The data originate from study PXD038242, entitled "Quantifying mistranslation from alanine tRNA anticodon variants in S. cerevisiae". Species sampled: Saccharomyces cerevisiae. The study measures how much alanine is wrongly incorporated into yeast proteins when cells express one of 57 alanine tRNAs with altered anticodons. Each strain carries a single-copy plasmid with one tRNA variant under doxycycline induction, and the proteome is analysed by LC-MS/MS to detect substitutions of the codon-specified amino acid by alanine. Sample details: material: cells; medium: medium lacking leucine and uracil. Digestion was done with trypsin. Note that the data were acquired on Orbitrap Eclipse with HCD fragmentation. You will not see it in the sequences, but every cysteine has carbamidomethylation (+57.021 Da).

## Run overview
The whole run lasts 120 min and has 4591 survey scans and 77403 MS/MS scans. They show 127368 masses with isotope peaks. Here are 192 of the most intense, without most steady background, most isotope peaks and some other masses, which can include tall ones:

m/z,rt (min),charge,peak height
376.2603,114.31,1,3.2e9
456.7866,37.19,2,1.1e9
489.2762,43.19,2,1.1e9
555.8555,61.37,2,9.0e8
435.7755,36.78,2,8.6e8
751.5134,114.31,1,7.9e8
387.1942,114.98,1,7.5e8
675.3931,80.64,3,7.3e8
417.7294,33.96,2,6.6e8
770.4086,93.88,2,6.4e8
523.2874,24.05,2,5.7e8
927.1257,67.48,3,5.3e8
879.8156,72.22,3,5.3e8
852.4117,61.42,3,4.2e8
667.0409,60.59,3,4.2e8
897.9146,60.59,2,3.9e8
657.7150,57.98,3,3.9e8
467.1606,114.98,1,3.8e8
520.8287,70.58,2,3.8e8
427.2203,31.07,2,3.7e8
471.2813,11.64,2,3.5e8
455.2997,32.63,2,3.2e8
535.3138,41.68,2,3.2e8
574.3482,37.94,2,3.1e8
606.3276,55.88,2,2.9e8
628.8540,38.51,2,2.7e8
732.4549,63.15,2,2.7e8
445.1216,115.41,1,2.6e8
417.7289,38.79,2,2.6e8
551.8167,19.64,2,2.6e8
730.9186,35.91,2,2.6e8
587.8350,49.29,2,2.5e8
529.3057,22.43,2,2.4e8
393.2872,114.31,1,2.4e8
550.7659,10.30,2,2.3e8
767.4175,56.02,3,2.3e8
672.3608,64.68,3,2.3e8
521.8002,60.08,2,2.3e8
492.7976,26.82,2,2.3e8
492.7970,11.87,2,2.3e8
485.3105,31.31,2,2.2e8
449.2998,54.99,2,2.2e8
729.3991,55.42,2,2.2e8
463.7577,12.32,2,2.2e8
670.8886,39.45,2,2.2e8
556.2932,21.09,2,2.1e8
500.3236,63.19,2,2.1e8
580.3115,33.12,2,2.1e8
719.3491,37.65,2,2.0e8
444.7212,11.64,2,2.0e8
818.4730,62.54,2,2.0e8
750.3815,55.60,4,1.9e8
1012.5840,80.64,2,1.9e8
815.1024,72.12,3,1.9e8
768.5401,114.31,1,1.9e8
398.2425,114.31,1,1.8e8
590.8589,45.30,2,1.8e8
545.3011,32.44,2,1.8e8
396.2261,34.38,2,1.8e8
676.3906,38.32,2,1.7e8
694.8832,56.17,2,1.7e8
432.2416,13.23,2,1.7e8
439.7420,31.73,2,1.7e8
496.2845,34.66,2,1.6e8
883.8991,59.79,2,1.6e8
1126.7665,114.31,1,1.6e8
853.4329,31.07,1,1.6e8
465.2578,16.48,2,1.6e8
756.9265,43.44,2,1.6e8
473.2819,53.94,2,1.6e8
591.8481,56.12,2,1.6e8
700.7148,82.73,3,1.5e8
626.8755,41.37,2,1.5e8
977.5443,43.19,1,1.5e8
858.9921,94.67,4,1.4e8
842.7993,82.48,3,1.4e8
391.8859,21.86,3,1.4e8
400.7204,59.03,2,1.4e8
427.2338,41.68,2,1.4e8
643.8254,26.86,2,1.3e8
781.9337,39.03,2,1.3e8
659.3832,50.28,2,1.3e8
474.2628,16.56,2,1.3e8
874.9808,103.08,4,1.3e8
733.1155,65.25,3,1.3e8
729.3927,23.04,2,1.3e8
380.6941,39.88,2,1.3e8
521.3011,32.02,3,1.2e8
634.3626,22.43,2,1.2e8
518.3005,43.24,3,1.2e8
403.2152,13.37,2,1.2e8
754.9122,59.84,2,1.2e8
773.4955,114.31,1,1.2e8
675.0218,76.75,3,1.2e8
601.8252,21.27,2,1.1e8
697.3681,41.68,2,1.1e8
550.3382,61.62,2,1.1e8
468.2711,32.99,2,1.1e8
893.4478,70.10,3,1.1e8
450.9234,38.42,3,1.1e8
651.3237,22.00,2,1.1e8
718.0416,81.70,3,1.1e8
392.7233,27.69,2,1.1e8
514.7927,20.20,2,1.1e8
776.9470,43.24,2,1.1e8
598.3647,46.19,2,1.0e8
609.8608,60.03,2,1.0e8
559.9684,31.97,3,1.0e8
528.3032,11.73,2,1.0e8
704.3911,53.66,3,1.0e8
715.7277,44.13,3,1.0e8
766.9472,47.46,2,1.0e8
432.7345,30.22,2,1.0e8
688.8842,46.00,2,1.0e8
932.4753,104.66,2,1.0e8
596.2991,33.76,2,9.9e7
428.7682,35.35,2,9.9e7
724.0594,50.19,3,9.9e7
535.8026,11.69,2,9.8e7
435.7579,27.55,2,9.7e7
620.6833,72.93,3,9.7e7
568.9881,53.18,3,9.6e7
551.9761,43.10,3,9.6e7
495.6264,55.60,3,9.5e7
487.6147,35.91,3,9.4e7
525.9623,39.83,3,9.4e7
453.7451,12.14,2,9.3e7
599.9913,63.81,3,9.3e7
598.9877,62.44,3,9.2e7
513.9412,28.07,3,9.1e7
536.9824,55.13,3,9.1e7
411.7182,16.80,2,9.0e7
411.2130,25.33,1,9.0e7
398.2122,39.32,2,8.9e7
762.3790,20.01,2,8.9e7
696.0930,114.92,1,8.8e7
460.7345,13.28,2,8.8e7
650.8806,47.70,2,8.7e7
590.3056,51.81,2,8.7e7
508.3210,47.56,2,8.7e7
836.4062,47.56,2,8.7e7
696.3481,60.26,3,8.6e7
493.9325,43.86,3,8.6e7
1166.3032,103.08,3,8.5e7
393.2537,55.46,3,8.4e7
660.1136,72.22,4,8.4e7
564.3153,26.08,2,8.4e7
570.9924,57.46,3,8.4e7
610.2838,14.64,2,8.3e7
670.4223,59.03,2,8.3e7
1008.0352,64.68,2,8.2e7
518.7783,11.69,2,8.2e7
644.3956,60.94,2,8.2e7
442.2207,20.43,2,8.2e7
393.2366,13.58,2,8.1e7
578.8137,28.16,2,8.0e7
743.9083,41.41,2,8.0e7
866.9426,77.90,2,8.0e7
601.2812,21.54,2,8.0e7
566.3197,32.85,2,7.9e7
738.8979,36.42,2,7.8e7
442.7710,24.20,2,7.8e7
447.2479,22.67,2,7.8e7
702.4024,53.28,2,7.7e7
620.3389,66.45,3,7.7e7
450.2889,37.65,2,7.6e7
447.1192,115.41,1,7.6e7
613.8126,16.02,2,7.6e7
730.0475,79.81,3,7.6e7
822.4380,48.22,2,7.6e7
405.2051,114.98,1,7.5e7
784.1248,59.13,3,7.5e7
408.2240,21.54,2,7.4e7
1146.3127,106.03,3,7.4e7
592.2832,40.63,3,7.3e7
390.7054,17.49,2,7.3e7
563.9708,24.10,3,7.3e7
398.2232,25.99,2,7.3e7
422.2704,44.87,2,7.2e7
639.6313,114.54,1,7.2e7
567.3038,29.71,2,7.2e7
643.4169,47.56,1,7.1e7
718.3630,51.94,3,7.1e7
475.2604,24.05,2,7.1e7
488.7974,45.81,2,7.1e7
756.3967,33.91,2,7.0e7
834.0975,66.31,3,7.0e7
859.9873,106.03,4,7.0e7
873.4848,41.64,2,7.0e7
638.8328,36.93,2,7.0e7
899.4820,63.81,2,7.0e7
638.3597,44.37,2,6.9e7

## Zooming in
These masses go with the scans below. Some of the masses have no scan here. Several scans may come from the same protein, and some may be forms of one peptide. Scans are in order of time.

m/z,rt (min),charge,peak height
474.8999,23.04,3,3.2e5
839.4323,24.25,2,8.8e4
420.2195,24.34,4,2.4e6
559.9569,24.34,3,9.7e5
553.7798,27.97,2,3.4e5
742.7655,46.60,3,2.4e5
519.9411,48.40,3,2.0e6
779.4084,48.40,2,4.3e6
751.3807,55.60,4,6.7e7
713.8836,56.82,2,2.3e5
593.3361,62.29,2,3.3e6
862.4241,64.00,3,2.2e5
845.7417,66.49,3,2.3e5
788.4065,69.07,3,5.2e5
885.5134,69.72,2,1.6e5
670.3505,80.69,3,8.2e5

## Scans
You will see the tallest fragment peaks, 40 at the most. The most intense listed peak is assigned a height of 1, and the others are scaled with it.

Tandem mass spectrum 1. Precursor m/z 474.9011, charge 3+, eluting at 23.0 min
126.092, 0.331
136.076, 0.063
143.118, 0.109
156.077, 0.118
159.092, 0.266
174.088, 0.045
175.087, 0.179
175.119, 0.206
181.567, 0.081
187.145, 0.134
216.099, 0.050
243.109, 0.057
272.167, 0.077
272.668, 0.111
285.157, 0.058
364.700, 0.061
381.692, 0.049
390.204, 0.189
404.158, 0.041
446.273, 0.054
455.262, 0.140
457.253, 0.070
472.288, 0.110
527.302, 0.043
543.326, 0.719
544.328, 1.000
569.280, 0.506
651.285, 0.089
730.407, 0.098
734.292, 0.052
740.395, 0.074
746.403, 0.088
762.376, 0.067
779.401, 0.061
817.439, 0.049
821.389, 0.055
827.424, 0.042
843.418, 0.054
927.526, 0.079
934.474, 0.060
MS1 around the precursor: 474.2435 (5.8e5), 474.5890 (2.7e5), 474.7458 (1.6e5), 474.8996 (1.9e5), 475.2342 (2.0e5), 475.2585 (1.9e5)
First choice: ICSQLK[+42.0106]GHVDSH (prob. 0.70)
From: Glycerol-3-phosphate dehydrogenase [NAD(+)] 1 (GPD1, Q00055), if the peptide is right
Peak assignments: 126.092 immonium K(ac)-NH3; 143.118 immonium K(ac); 156.077 y1; 243.109 y2; 651.285 y6; 821.389 y7; 934.474 y8

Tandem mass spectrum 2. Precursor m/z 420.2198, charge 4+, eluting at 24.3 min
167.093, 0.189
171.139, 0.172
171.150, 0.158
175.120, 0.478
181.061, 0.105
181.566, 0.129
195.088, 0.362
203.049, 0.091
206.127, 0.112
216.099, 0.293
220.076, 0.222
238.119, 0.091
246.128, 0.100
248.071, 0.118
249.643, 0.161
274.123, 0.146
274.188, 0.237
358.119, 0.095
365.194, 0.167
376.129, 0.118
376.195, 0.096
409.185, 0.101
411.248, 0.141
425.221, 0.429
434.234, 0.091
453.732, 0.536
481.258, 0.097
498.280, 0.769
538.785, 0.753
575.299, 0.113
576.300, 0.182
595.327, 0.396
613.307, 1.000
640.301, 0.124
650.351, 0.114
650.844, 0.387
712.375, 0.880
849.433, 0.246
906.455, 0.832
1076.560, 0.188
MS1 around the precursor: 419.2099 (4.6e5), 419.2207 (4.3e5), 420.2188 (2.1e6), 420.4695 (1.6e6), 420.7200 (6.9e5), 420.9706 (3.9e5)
First choice: ICSQLK[+42.0106]GHVDSHVR (prob. 0.99)
From: Glycerol-3-phosphate dehydrogenase [NAD(+)] 1 (GPD1, Q00055)
Peak assignments: 167.093 internal GH-CO; 175.120 y1; 195.088 internal GH; 206.127 y3 2+; 216.099 internal SQ; 220.076 internal CS-CO; 246.128 a2; 248.071 internal CS; 249.643 y4 2+; 274.123 b2; 274.188 y2; 358.119 internal CSQ-H2O; 365.194 internal K[+42.0106]GH; 376.129 internal CSQ; 409.185 internal GHVD; 411.248 y3; 425.221 y7 2+; 453.732 y8 2+; 481.258 y4-NH3; 498.280 y4; 538.785 y9 2+; 595.327 y10 2+; 613.307 y5; 650.351 y11-H2O 2+; 650.844 y11-NH3 2+; 712.375 y6; 849.433 y7; 906.455 y8; 1076.560 y9

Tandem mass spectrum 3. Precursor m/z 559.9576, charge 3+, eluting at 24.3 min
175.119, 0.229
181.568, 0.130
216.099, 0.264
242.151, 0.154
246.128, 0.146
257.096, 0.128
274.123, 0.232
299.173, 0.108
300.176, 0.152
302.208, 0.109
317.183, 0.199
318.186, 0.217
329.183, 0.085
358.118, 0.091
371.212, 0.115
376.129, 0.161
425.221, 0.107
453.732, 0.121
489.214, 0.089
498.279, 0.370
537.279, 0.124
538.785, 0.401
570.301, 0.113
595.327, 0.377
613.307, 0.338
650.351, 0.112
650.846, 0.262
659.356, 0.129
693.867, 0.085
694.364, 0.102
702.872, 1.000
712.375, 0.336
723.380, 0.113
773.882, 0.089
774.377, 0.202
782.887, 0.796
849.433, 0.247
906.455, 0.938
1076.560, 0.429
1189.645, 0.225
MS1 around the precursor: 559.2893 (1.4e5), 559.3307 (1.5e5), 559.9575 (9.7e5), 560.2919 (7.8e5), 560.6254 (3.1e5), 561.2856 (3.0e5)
Same neutral mass as scan 2, in a different charge state and at about the same time. Shared peaks include scan 2's y6, y7, y7 2+, y8, y8 2+, y9, y9 2+ and y10 2+.
First choice: ICSQLK[+42.0106]GHVDSHVR (prob. 0.99)
From: Glycerol-3-phosphate dehydrogenase [NAD(+)] 1 (GPD1, Q00055)
Peak assignments: 175.119 y1; 216.099 internal SQ; 242.151 internal QL; 246.128 a2; 274.123 b2; 329.183 internal SQL; 358.118 internal CSQ-H2O; 376.129 internal CSQ; 425.221 y7 2+; 453.732 y8 2+; 489.214 b4; 498.279 y4; 538.785 y9 2+; 595.327 y10 2+; 613.307 y5; 650.351 y11-H2O 2+; 650.846 y11-NH3 2+; 659.356 y11 2+; 693.867 y12-H2O 2+; 694.364 y6-H2O; 702.872 y12 2+; 712.375 y6; 773.882 y13-H2O 2+; 774.377 y13-NH3 2+; 782.887 y13 2+; 849.433 y7; 906.455 y8; 1076.560 y9; 1189.645 y10

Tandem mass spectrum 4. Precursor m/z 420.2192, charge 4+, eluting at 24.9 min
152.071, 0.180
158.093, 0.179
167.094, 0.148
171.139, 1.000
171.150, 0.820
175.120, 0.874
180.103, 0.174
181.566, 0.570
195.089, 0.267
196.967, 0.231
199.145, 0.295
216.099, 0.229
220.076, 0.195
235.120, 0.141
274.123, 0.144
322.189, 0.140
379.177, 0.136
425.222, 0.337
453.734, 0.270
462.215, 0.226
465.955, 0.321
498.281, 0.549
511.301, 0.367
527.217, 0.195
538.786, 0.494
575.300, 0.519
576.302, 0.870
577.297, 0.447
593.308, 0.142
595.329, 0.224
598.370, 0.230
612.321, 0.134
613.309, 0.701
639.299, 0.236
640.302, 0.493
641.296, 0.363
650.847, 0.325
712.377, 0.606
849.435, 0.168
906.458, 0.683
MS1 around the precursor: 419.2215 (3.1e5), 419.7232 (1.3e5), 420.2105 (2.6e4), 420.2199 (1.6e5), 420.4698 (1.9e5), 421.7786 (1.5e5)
The same precursor as scan 2. Recurring here: that scan's y5, y6, y7, y7 2+, y8, y8 2+, y9 2+ and y10 2+.
First choice: ICSQLK[+42.0106]GHVDSHVR (prob. 0.99)
From: Glycerol-3-phosphate dehydrogenase [NAD(+)] 1 (GPD1, Q00055)
Peak assignments: 158.093 y1-NH3; 175.120 y1; 274.123 b2; 425.222 y7 2+; 453.734 y8 2+; 498.281 y4; 538.786 y9 2+; 595.329 y10 2+; 613.309 y5; 650.847 y11-NH3 2+; 712.377 y6; 849.435 y7; 906.458 y8

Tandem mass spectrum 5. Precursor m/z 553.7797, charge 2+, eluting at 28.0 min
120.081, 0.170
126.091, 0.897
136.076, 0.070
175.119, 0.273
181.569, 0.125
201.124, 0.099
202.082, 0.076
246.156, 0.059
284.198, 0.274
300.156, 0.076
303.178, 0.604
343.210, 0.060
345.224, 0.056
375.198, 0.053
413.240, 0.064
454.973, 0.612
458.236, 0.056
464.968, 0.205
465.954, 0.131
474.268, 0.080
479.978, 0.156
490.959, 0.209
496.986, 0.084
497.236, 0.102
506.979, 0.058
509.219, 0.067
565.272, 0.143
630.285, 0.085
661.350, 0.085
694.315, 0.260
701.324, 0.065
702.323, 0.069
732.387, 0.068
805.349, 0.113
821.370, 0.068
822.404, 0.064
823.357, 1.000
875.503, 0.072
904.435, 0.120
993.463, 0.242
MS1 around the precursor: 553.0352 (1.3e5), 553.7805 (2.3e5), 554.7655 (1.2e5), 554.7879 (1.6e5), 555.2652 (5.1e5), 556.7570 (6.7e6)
First choice: LK[+42.0106]EEFDQR (prob. 0.99)
From: DNA-directed RNA polymerase, mitochondrial (RPO41, P13433)
Peak assignments: 120.081 immonium F; 126.091 immonium K(ac)-NH3; 175.119 y1; 284.198 b2; 300.156 internal K[+42.0106]E; 303.178 y2; 413.240 b3; 497.236 y7 2+; 565.272 y4; 694.315 y5; 805.349 y6-H2O; 823.357 y6; 993.463 y7

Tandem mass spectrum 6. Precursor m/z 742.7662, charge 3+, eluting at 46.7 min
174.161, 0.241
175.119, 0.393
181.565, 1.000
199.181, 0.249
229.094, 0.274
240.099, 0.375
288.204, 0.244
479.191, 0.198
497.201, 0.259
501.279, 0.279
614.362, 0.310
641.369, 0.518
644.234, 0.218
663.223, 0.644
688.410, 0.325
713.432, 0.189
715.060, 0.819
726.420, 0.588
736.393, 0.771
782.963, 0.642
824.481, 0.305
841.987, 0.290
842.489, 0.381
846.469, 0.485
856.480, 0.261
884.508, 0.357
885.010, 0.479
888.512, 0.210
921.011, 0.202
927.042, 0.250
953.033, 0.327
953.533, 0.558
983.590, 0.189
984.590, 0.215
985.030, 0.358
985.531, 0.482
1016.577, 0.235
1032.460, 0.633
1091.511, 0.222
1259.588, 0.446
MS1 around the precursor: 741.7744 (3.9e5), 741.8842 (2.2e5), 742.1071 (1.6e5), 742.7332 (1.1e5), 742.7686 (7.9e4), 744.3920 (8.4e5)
First choice: unassigned

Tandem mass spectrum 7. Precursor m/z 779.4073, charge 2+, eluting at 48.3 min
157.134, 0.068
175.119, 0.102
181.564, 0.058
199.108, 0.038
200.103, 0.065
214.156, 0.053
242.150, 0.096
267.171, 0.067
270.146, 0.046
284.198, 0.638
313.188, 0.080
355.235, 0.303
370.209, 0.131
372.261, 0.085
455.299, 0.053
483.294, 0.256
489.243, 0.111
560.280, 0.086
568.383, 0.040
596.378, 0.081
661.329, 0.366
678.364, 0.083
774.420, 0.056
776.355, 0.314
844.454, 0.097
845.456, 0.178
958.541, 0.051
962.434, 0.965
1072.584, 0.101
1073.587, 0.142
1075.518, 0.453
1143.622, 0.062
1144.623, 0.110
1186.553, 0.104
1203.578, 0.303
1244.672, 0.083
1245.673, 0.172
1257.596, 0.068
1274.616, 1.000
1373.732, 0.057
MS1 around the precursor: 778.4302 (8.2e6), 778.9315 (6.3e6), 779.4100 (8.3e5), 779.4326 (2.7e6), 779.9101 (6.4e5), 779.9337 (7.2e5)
First choice: IK[+42.0106]AQIWDTAGQER (prob. 0.98)
From: GTP-binding protein YPT31/YPT8 (YPT31, P38555) (or a close relative)
Peak assignments: 175.119 y1; 200.103 internal AQ; 214.156 internal K[+42.0106]A-CO; 242.150 internal K[+42.0106]A; 267.171 b2-NH3; 284.198 b2; 313.188 internal AQI; 355.235 b3; 370.209 internal K[+42.0106]AQ; 455.299 a4; 483.294 b4; 489.243 y4; 560.280 y5; 568.383 a5; 596.378 b5; 661.329 y6; 776.355 y7; 962.434 y8; 1075.518 y9; 1186.553 y10-NH3; 1203.578 y10; 1257.596 y11-NH3; 1274.616 y11

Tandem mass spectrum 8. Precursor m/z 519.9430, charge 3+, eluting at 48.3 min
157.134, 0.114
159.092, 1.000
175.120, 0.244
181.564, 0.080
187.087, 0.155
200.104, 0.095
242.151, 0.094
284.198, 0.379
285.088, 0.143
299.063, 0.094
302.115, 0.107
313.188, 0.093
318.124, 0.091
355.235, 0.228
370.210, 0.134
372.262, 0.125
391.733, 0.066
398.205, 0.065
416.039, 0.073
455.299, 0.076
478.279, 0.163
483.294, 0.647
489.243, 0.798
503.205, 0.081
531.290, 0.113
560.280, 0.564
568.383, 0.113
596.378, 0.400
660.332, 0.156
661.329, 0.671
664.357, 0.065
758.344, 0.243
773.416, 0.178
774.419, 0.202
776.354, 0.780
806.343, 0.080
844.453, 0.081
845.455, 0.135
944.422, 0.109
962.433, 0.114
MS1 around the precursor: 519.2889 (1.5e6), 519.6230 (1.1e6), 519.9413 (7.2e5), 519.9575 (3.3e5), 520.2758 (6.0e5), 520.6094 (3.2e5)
Same neutral mass as scan 7, in a different charge state and at about the same time. The peaks in common include scan 7's b4, b5, y1, y4, y5, y6, y7 and y8.
First choice: IK[+42.0106]AQIWDTAGQER (prob. 0.75); or [+42.0106]-IKAQIWDTAGQER (prob. 0.25)
The fragments leave the site open.
From: GTP-binding protein YPT31/YPT8 (YPT31, P38555) (or a close relative)
Peak assignments, taking the likeliest candidate: 159.092 immonium W; 175.120 y1; 200.104 internal AQ; 242.151 b4 2+; 284.198 b2; 302.115 internal WD; 313.188 internal AQI; 355.235 b3; 370.210 internal K[+42.0106]AQ; 391.733 b6 2+; 455.299 a4; 483.294 b4; 489.243 y4; 560.280 y5; 568.383 a5; 596.378 b5; 661.329 y6; 758.344 y7-H2O; 776.354 y7; 944.422 y8-H2O; 962.433 y8

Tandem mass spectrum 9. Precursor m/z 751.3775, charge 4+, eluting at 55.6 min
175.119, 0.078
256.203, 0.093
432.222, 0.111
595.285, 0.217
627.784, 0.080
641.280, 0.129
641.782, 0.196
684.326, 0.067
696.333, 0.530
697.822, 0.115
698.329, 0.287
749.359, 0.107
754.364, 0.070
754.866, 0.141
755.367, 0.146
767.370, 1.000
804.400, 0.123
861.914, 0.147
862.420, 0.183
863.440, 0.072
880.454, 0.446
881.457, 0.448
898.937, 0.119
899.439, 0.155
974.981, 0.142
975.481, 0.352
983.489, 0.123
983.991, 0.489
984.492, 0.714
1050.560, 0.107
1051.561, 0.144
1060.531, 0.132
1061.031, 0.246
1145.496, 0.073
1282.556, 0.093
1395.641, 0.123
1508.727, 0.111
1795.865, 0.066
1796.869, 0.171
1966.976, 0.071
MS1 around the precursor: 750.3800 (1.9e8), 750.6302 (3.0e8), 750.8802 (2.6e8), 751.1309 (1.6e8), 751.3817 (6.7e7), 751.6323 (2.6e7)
First choice: none found

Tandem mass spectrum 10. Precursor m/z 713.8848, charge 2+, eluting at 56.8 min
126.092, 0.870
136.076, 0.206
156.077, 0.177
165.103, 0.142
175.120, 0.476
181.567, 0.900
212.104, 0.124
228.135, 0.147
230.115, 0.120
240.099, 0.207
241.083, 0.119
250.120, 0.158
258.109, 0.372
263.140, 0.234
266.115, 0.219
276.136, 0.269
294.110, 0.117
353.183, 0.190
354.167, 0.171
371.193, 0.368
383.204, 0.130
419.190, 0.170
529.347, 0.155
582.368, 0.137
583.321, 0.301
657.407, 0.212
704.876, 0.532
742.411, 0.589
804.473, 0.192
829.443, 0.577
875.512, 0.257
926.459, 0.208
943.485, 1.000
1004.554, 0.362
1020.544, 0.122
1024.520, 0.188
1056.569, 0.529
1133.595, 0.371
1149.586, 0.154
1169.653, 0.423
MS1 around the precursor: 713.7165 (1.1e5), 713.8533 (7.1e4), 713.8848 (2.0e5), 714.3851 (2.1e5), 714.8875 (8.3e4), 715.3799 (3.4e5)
First choice: QELLNSPLIEDR (prob. 0.99)
From: DNA-directed RNA polymerase, mitochondrial (RPO41, P13433)
Peak assignments: 175.120 y1; 228.135 internal LN; 230.115 a2; 240.099 b2-H2O; 241.083 b2-NH3; 258.109 b2; 353.183 b3-H2O; 354.167 b3-NH3; 371.193 b3; 419.190 y3; 704.876 prec-H2O 2+; 742.411 y6; 829.443 y7; 926.459 y8-NH3; 943.485 y8; 1056.569 y9; 1169.653 y10

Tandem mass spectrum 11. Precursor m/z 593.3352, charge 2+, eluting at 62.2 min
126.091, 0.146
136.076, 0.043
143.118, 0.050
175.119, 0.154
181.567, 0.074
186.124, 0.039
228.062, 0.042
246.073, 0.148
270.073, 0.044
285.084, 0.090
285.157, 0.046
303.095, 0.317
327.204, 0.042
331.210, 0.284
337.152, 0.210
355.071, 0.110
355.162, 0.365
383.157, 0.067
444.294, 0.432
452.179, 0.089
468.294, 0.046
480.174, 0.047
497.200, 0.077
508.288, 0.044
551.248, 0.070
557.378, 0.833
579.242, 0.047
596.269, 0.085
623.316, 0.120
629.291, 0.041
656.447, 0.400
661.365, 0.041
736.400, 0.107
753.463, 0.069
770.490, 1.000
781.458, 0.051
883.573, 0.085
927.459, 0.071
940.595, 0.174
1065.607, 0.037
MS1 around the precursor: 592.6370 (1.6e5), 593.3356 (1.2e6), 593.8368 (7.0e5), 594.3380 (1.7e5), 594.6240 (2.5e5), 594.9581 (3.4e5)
First choice: KINASELASPR (prob. 0.60)
From: Transcriptional activator POG1 (POG1, P40473), if the peptide is right
Peak assignments: 175.119 y1; 927.459 y9-NH3

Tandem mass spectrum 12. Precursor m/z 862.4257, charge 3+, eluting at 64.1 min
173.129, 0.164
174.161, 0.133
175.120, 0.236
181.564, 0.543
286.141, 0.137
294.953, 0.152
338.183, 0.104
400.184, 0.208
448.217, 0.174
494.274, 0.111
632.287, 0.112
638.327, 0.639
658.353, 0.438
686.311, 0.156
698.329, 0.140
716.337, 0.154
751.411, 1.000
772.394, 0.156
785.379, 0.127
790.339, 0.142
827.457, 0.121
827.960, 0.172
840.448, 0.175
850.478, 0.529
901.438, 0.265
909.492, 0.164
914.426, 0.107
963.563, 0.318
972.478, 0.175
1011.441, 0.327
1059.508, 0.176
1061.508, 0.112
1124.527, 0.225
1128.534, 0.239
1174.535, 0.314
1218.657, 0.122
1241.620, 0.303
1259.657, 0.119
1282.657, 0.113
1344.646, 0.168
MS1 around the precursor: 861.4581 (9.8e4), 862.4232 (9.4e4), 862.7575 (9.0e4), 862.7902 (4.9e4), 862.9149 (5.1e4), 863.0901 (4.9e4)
First choice: VAFTESHLQDIK[+42.0106]DSAENPLTGDR (prob. 0.90)
From: DNA-directed RNA polymerase, mitochondrial (RPO41, P13433)
Peak assignments: 175.120 y1; 338.183 internal SHL; 448.217 y4; 658.353 y6; 772.394 y7; 901.438 y8; 972.478 y9; 1059.508 y10; 1128.534 b10; 1174.535 y11; 1241.620 b11; 1344.646 y12

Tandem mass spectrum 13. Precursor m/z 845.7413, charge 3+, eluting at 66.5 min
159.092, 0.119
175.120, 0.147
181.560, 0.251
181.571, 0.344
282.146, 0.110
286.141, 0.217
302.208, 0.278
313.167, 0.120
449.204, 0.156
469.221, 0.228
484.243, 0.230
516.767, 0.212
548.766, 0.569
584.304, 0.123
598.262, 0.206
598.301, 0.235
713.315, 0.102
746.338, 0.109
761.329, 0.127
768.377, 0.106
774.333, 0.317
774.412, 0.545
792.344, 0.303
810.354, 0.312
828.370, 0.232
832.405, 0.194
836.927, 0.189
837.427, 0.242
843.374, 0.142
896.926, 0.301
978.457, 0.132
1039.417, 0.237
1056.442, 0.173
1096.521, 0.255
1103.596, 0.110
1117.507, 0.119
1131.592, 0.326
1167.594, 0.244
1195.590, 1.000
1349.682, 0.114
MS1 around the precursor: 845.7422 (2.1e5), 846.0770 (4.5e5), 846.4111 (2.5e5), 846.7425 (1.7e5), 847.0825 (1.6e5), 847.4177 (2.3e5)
First choice: unassigned

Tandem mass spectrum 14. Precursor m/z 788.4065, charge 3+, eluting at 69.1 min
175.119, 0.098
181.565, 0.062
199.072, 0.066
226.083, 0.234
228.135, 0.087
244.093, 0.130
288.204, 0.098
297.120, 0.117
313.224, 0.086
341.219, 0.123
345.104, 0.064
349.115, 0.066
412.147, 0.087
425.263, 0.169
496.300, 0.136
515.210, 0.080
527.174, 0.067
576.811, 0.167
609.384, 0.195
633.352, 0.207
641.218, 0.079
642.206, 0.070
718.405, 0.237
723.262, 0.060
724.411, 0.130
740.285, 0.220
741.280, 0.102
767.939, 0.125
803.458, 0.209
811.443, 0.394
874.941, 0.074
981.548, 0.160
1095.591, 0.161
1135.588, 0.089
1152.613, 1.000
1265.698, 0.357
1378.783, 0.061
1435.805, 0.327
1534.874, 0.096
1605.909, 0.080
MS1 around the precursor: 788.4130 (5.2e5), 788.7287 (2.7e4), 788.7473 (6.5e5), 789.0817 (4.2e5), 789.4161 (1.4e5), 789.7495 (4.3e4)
First choice: ENADDNVAVGLIGNK[+42.0106]SDLAHLR (prob. 0.99)
From: GTP-binding protein YPT31/YPT8 (YPT31, P38555) (or a close relative)
Peak assignments: 175.119 y1; 226.083 b2-H2O; 228.135 internal AVG; 244.093 b2; 288.204 y2; 297.120 b3-H2O; 341.219 internal AVGL; 345.104 internal DDN; 412.147 b4-H2O; 425.263 y3; 496.300 y4; 527.174 b5-H2O; 576.811 y10 2+; 609.384 y5; 633.352 y11 2+; 641.218 b6-H2O; 642.206 b6-NH3; 718.405 y13 2+; 724.411 y6; 740.285 b7-H2O; 767.939 y14 2+; 803.458 y15 2+; 811.443 y7; 981.548 y8; 1095.591 y9; 1135.588 y10-NH3; 1152.613 y10; 1265.698 y11; 1378.783 y12; 1435.805 y13; 1534.874 y14; 1605.909 y15

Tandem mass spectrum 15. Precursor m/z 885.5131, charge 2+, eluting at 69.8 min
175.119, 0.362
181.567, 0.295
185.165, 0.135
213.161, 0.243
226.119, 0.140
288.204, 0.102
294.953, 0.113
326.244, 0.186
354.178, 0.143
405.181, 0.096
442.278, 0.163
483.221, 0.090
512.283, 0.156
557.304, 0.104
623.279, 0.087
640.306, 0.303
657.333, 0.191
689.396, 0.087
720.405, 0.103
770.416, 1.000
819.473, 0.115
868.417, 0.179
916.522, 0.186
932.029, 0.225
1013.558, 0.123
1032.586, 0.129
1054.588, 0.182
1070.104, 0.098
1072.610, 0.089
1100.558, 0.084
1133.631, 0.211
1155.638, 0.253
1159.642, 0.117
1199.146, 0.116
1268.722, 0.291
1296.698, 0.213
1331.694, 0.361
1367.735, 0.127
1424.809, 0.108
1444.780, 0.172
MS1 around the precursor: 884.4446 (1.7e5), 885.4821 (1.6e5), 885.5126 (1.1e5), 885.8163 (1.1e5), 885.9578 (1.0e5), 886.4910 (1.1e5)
First choice: IVLIGDSGVGK[+42.0106]SNLLSR (prob. 0.98)
From: GTP-binding protein YPT31/YPT8 (YPT31, P38555) (or a close relative)
Peak assignments: 175.119 y1; 185.165 a2; 213.161 b2; 326.244 b3; 689.396 y6; 916.522 y8; 1072.610 y10; 1159.642 y11; 1331.694 y13; 1444.780 y14

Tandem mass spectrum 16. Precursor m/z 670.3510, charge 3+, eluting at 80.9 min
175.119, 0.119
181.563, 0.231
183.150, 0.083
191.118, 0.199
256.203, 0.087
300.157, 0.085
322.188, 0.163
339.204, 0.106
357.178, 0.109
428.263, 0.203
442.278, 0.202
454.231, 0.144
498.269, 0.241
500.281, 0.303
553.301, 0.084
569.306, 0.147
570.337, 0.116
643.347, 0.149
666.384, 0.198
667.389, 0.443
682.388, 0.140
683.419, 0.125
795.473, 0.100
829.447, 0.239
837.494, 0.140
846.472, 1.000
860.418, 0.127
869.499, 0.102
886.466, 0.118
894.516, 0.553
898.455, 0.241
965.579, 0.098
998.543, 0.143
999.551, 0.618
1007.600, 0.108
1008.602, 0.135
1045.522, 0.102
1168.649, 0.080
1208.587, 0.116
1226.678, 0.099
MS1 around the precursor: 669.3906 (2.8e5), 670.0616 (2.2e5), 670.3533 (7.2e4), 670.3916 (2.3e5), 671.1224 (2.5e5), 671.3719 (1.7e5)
First choice: AFLGEK[+42.0106]LYFPHNLDFR (prob. 0.85)
From: DNA-directed RNA polymerase, mitochondrial (RPO41, P13433)
Peak assignments: 175.119 y1; 191.118 a2; 322.188 y2; 898.455 y7; 1045.522 y8; 1208.587 y9

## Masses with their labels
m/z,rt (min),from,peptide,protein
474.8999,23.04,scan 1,ICSQLK[+42.0106]GHVDSH (uncertain),"GPD1, if the peptide is right"
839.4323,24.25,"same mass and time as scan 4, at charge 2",ICSQLK[+42.0106]GHVDSHVR,GPD1
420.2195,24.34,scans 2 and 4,ICSQLK[+42.0106]GHVDSHVR,GPD1
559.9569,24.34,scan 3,ICSQLK[+42.0106]GHVDSHVR,GPD1
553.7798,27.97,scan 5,LK[+42.0106]EEFDQR,RPO41
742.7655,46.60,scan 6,unknown,-
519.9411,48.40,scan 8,IK[+42.0106]AQIWDTAGQER (site uncertain),YPT31 (or a close relative)
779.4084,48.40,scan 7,IK[+42.0106]AQIWDTAGQER,YPT31 (or a close relative)
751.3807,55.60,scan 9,unknown,-
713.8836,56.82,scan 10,QELLNSPLIEDR,RPO41
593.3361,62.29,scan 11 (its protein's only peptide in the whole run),KINASELASPR (uncertain),"POG1, if the peptide is right (rests on one peptide)"
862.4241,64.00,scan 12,VAFTESHLQDIK[+42.0106]DSAENPLTGDR,RPO41
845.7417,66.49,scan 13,unknown,-
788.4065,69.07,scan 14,ENADDNVAVGLIGNK[+42.0106]SDLAHLR,YPT31 (or a close relative)
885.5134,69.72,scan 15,IVLIGDSGVGK[+42.0106]SNLLSR,YPT31 (or a close relative)
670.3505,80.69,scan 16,AFLGEK[+42.0106]LYFPHNLDFR,RPO41

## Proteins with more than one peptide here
- Scans 5, 10, 12 and 16: 4 peptides of DNA-directed RNA polymerase, mitochondrial (RPO41, P13433). These scans cover residues 812-827, 884-906, 1221-1228 and 1276-1287 of its 1351 residues.
- Scans 7, 8, 14 and 15: 3 peptides of GTP-binding protein YPT31/YPT8 (YPT31, P38555). These scans cover residues 16-32, 62-74 and 113-134 of its 223 residues. Each could also come from a close relative.